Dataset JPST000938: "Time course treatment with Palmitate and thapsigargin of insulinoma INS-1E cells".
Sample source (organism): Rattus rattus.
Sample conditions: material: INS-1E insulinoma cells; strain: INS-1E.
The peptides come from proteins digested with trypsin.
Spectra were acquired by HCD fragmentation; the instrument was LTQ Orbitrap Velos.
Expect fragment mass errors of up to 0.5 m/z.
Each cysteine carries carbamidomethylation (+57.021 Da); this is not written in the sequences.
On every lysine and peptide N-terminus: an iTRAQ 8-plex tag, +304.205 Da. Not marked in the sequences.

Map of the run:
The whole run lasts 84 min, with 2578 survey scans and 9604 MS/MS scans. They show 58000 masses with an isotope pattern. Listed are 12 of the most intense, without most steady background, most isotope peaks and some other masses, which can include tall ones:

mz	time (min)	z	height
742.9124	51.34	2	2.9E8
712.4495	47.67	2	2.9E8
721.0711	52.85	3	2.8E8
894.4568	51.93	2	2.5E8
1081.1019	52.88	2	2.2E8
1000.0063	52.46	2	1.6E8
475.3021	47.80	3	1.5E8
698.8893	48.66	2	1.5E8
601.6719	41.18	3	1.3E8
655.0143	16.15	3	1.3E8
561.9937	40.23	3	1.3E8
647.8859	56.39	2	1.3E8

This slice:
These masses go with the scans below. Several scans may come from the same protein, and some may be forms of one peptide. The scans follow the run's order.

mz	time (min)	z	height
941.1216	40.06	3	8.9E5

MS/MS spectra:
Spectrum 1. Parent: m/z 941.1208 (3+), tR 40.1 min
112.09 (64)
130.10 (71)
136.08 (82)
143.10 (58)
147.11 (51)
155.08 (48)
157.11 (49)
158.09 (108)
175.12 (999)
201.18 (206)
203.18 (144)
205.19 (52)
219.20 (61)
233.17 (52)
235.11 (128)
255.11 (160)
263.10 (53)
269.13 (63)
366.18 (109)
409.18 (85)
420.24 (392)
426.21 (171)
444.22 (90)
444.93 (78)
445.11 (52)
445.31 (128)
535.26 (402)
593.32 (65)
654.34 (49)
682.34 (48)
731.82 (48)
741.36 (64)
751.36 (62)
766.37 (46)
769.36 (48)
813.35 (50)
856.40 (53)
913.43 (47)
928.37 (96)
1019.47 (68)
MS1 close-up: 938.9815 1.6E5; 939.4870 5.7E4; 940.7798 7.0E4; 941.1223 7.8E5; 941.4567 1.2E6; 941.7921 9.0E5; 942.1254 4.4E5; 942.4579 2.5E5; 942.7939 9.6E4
What each peak is:
y1 175.12
y3-NH3 or y11-H2O+++ 420.24
y11+++ 426.21
b4++ 445.31
y1-NH3 158.09
imm Y 136.08
y4 593.32
y3++ 219.20
y1-H2O 157.11
y12++ 731.82
Interpretation: YFHHNQLDWDEHSSAGRYVR, probability 60% or another sequence or form, probability 40%
Protein: dual-specificity kinase (Clk4, A0ABK0LU04, Rattus norvegicus), if the peptide is right

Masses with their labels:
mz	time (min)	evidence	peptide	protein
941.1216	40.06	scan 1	YFHHNQLDWDEHSSAGRYVR (uncertain)	Clk4, if the peptide is right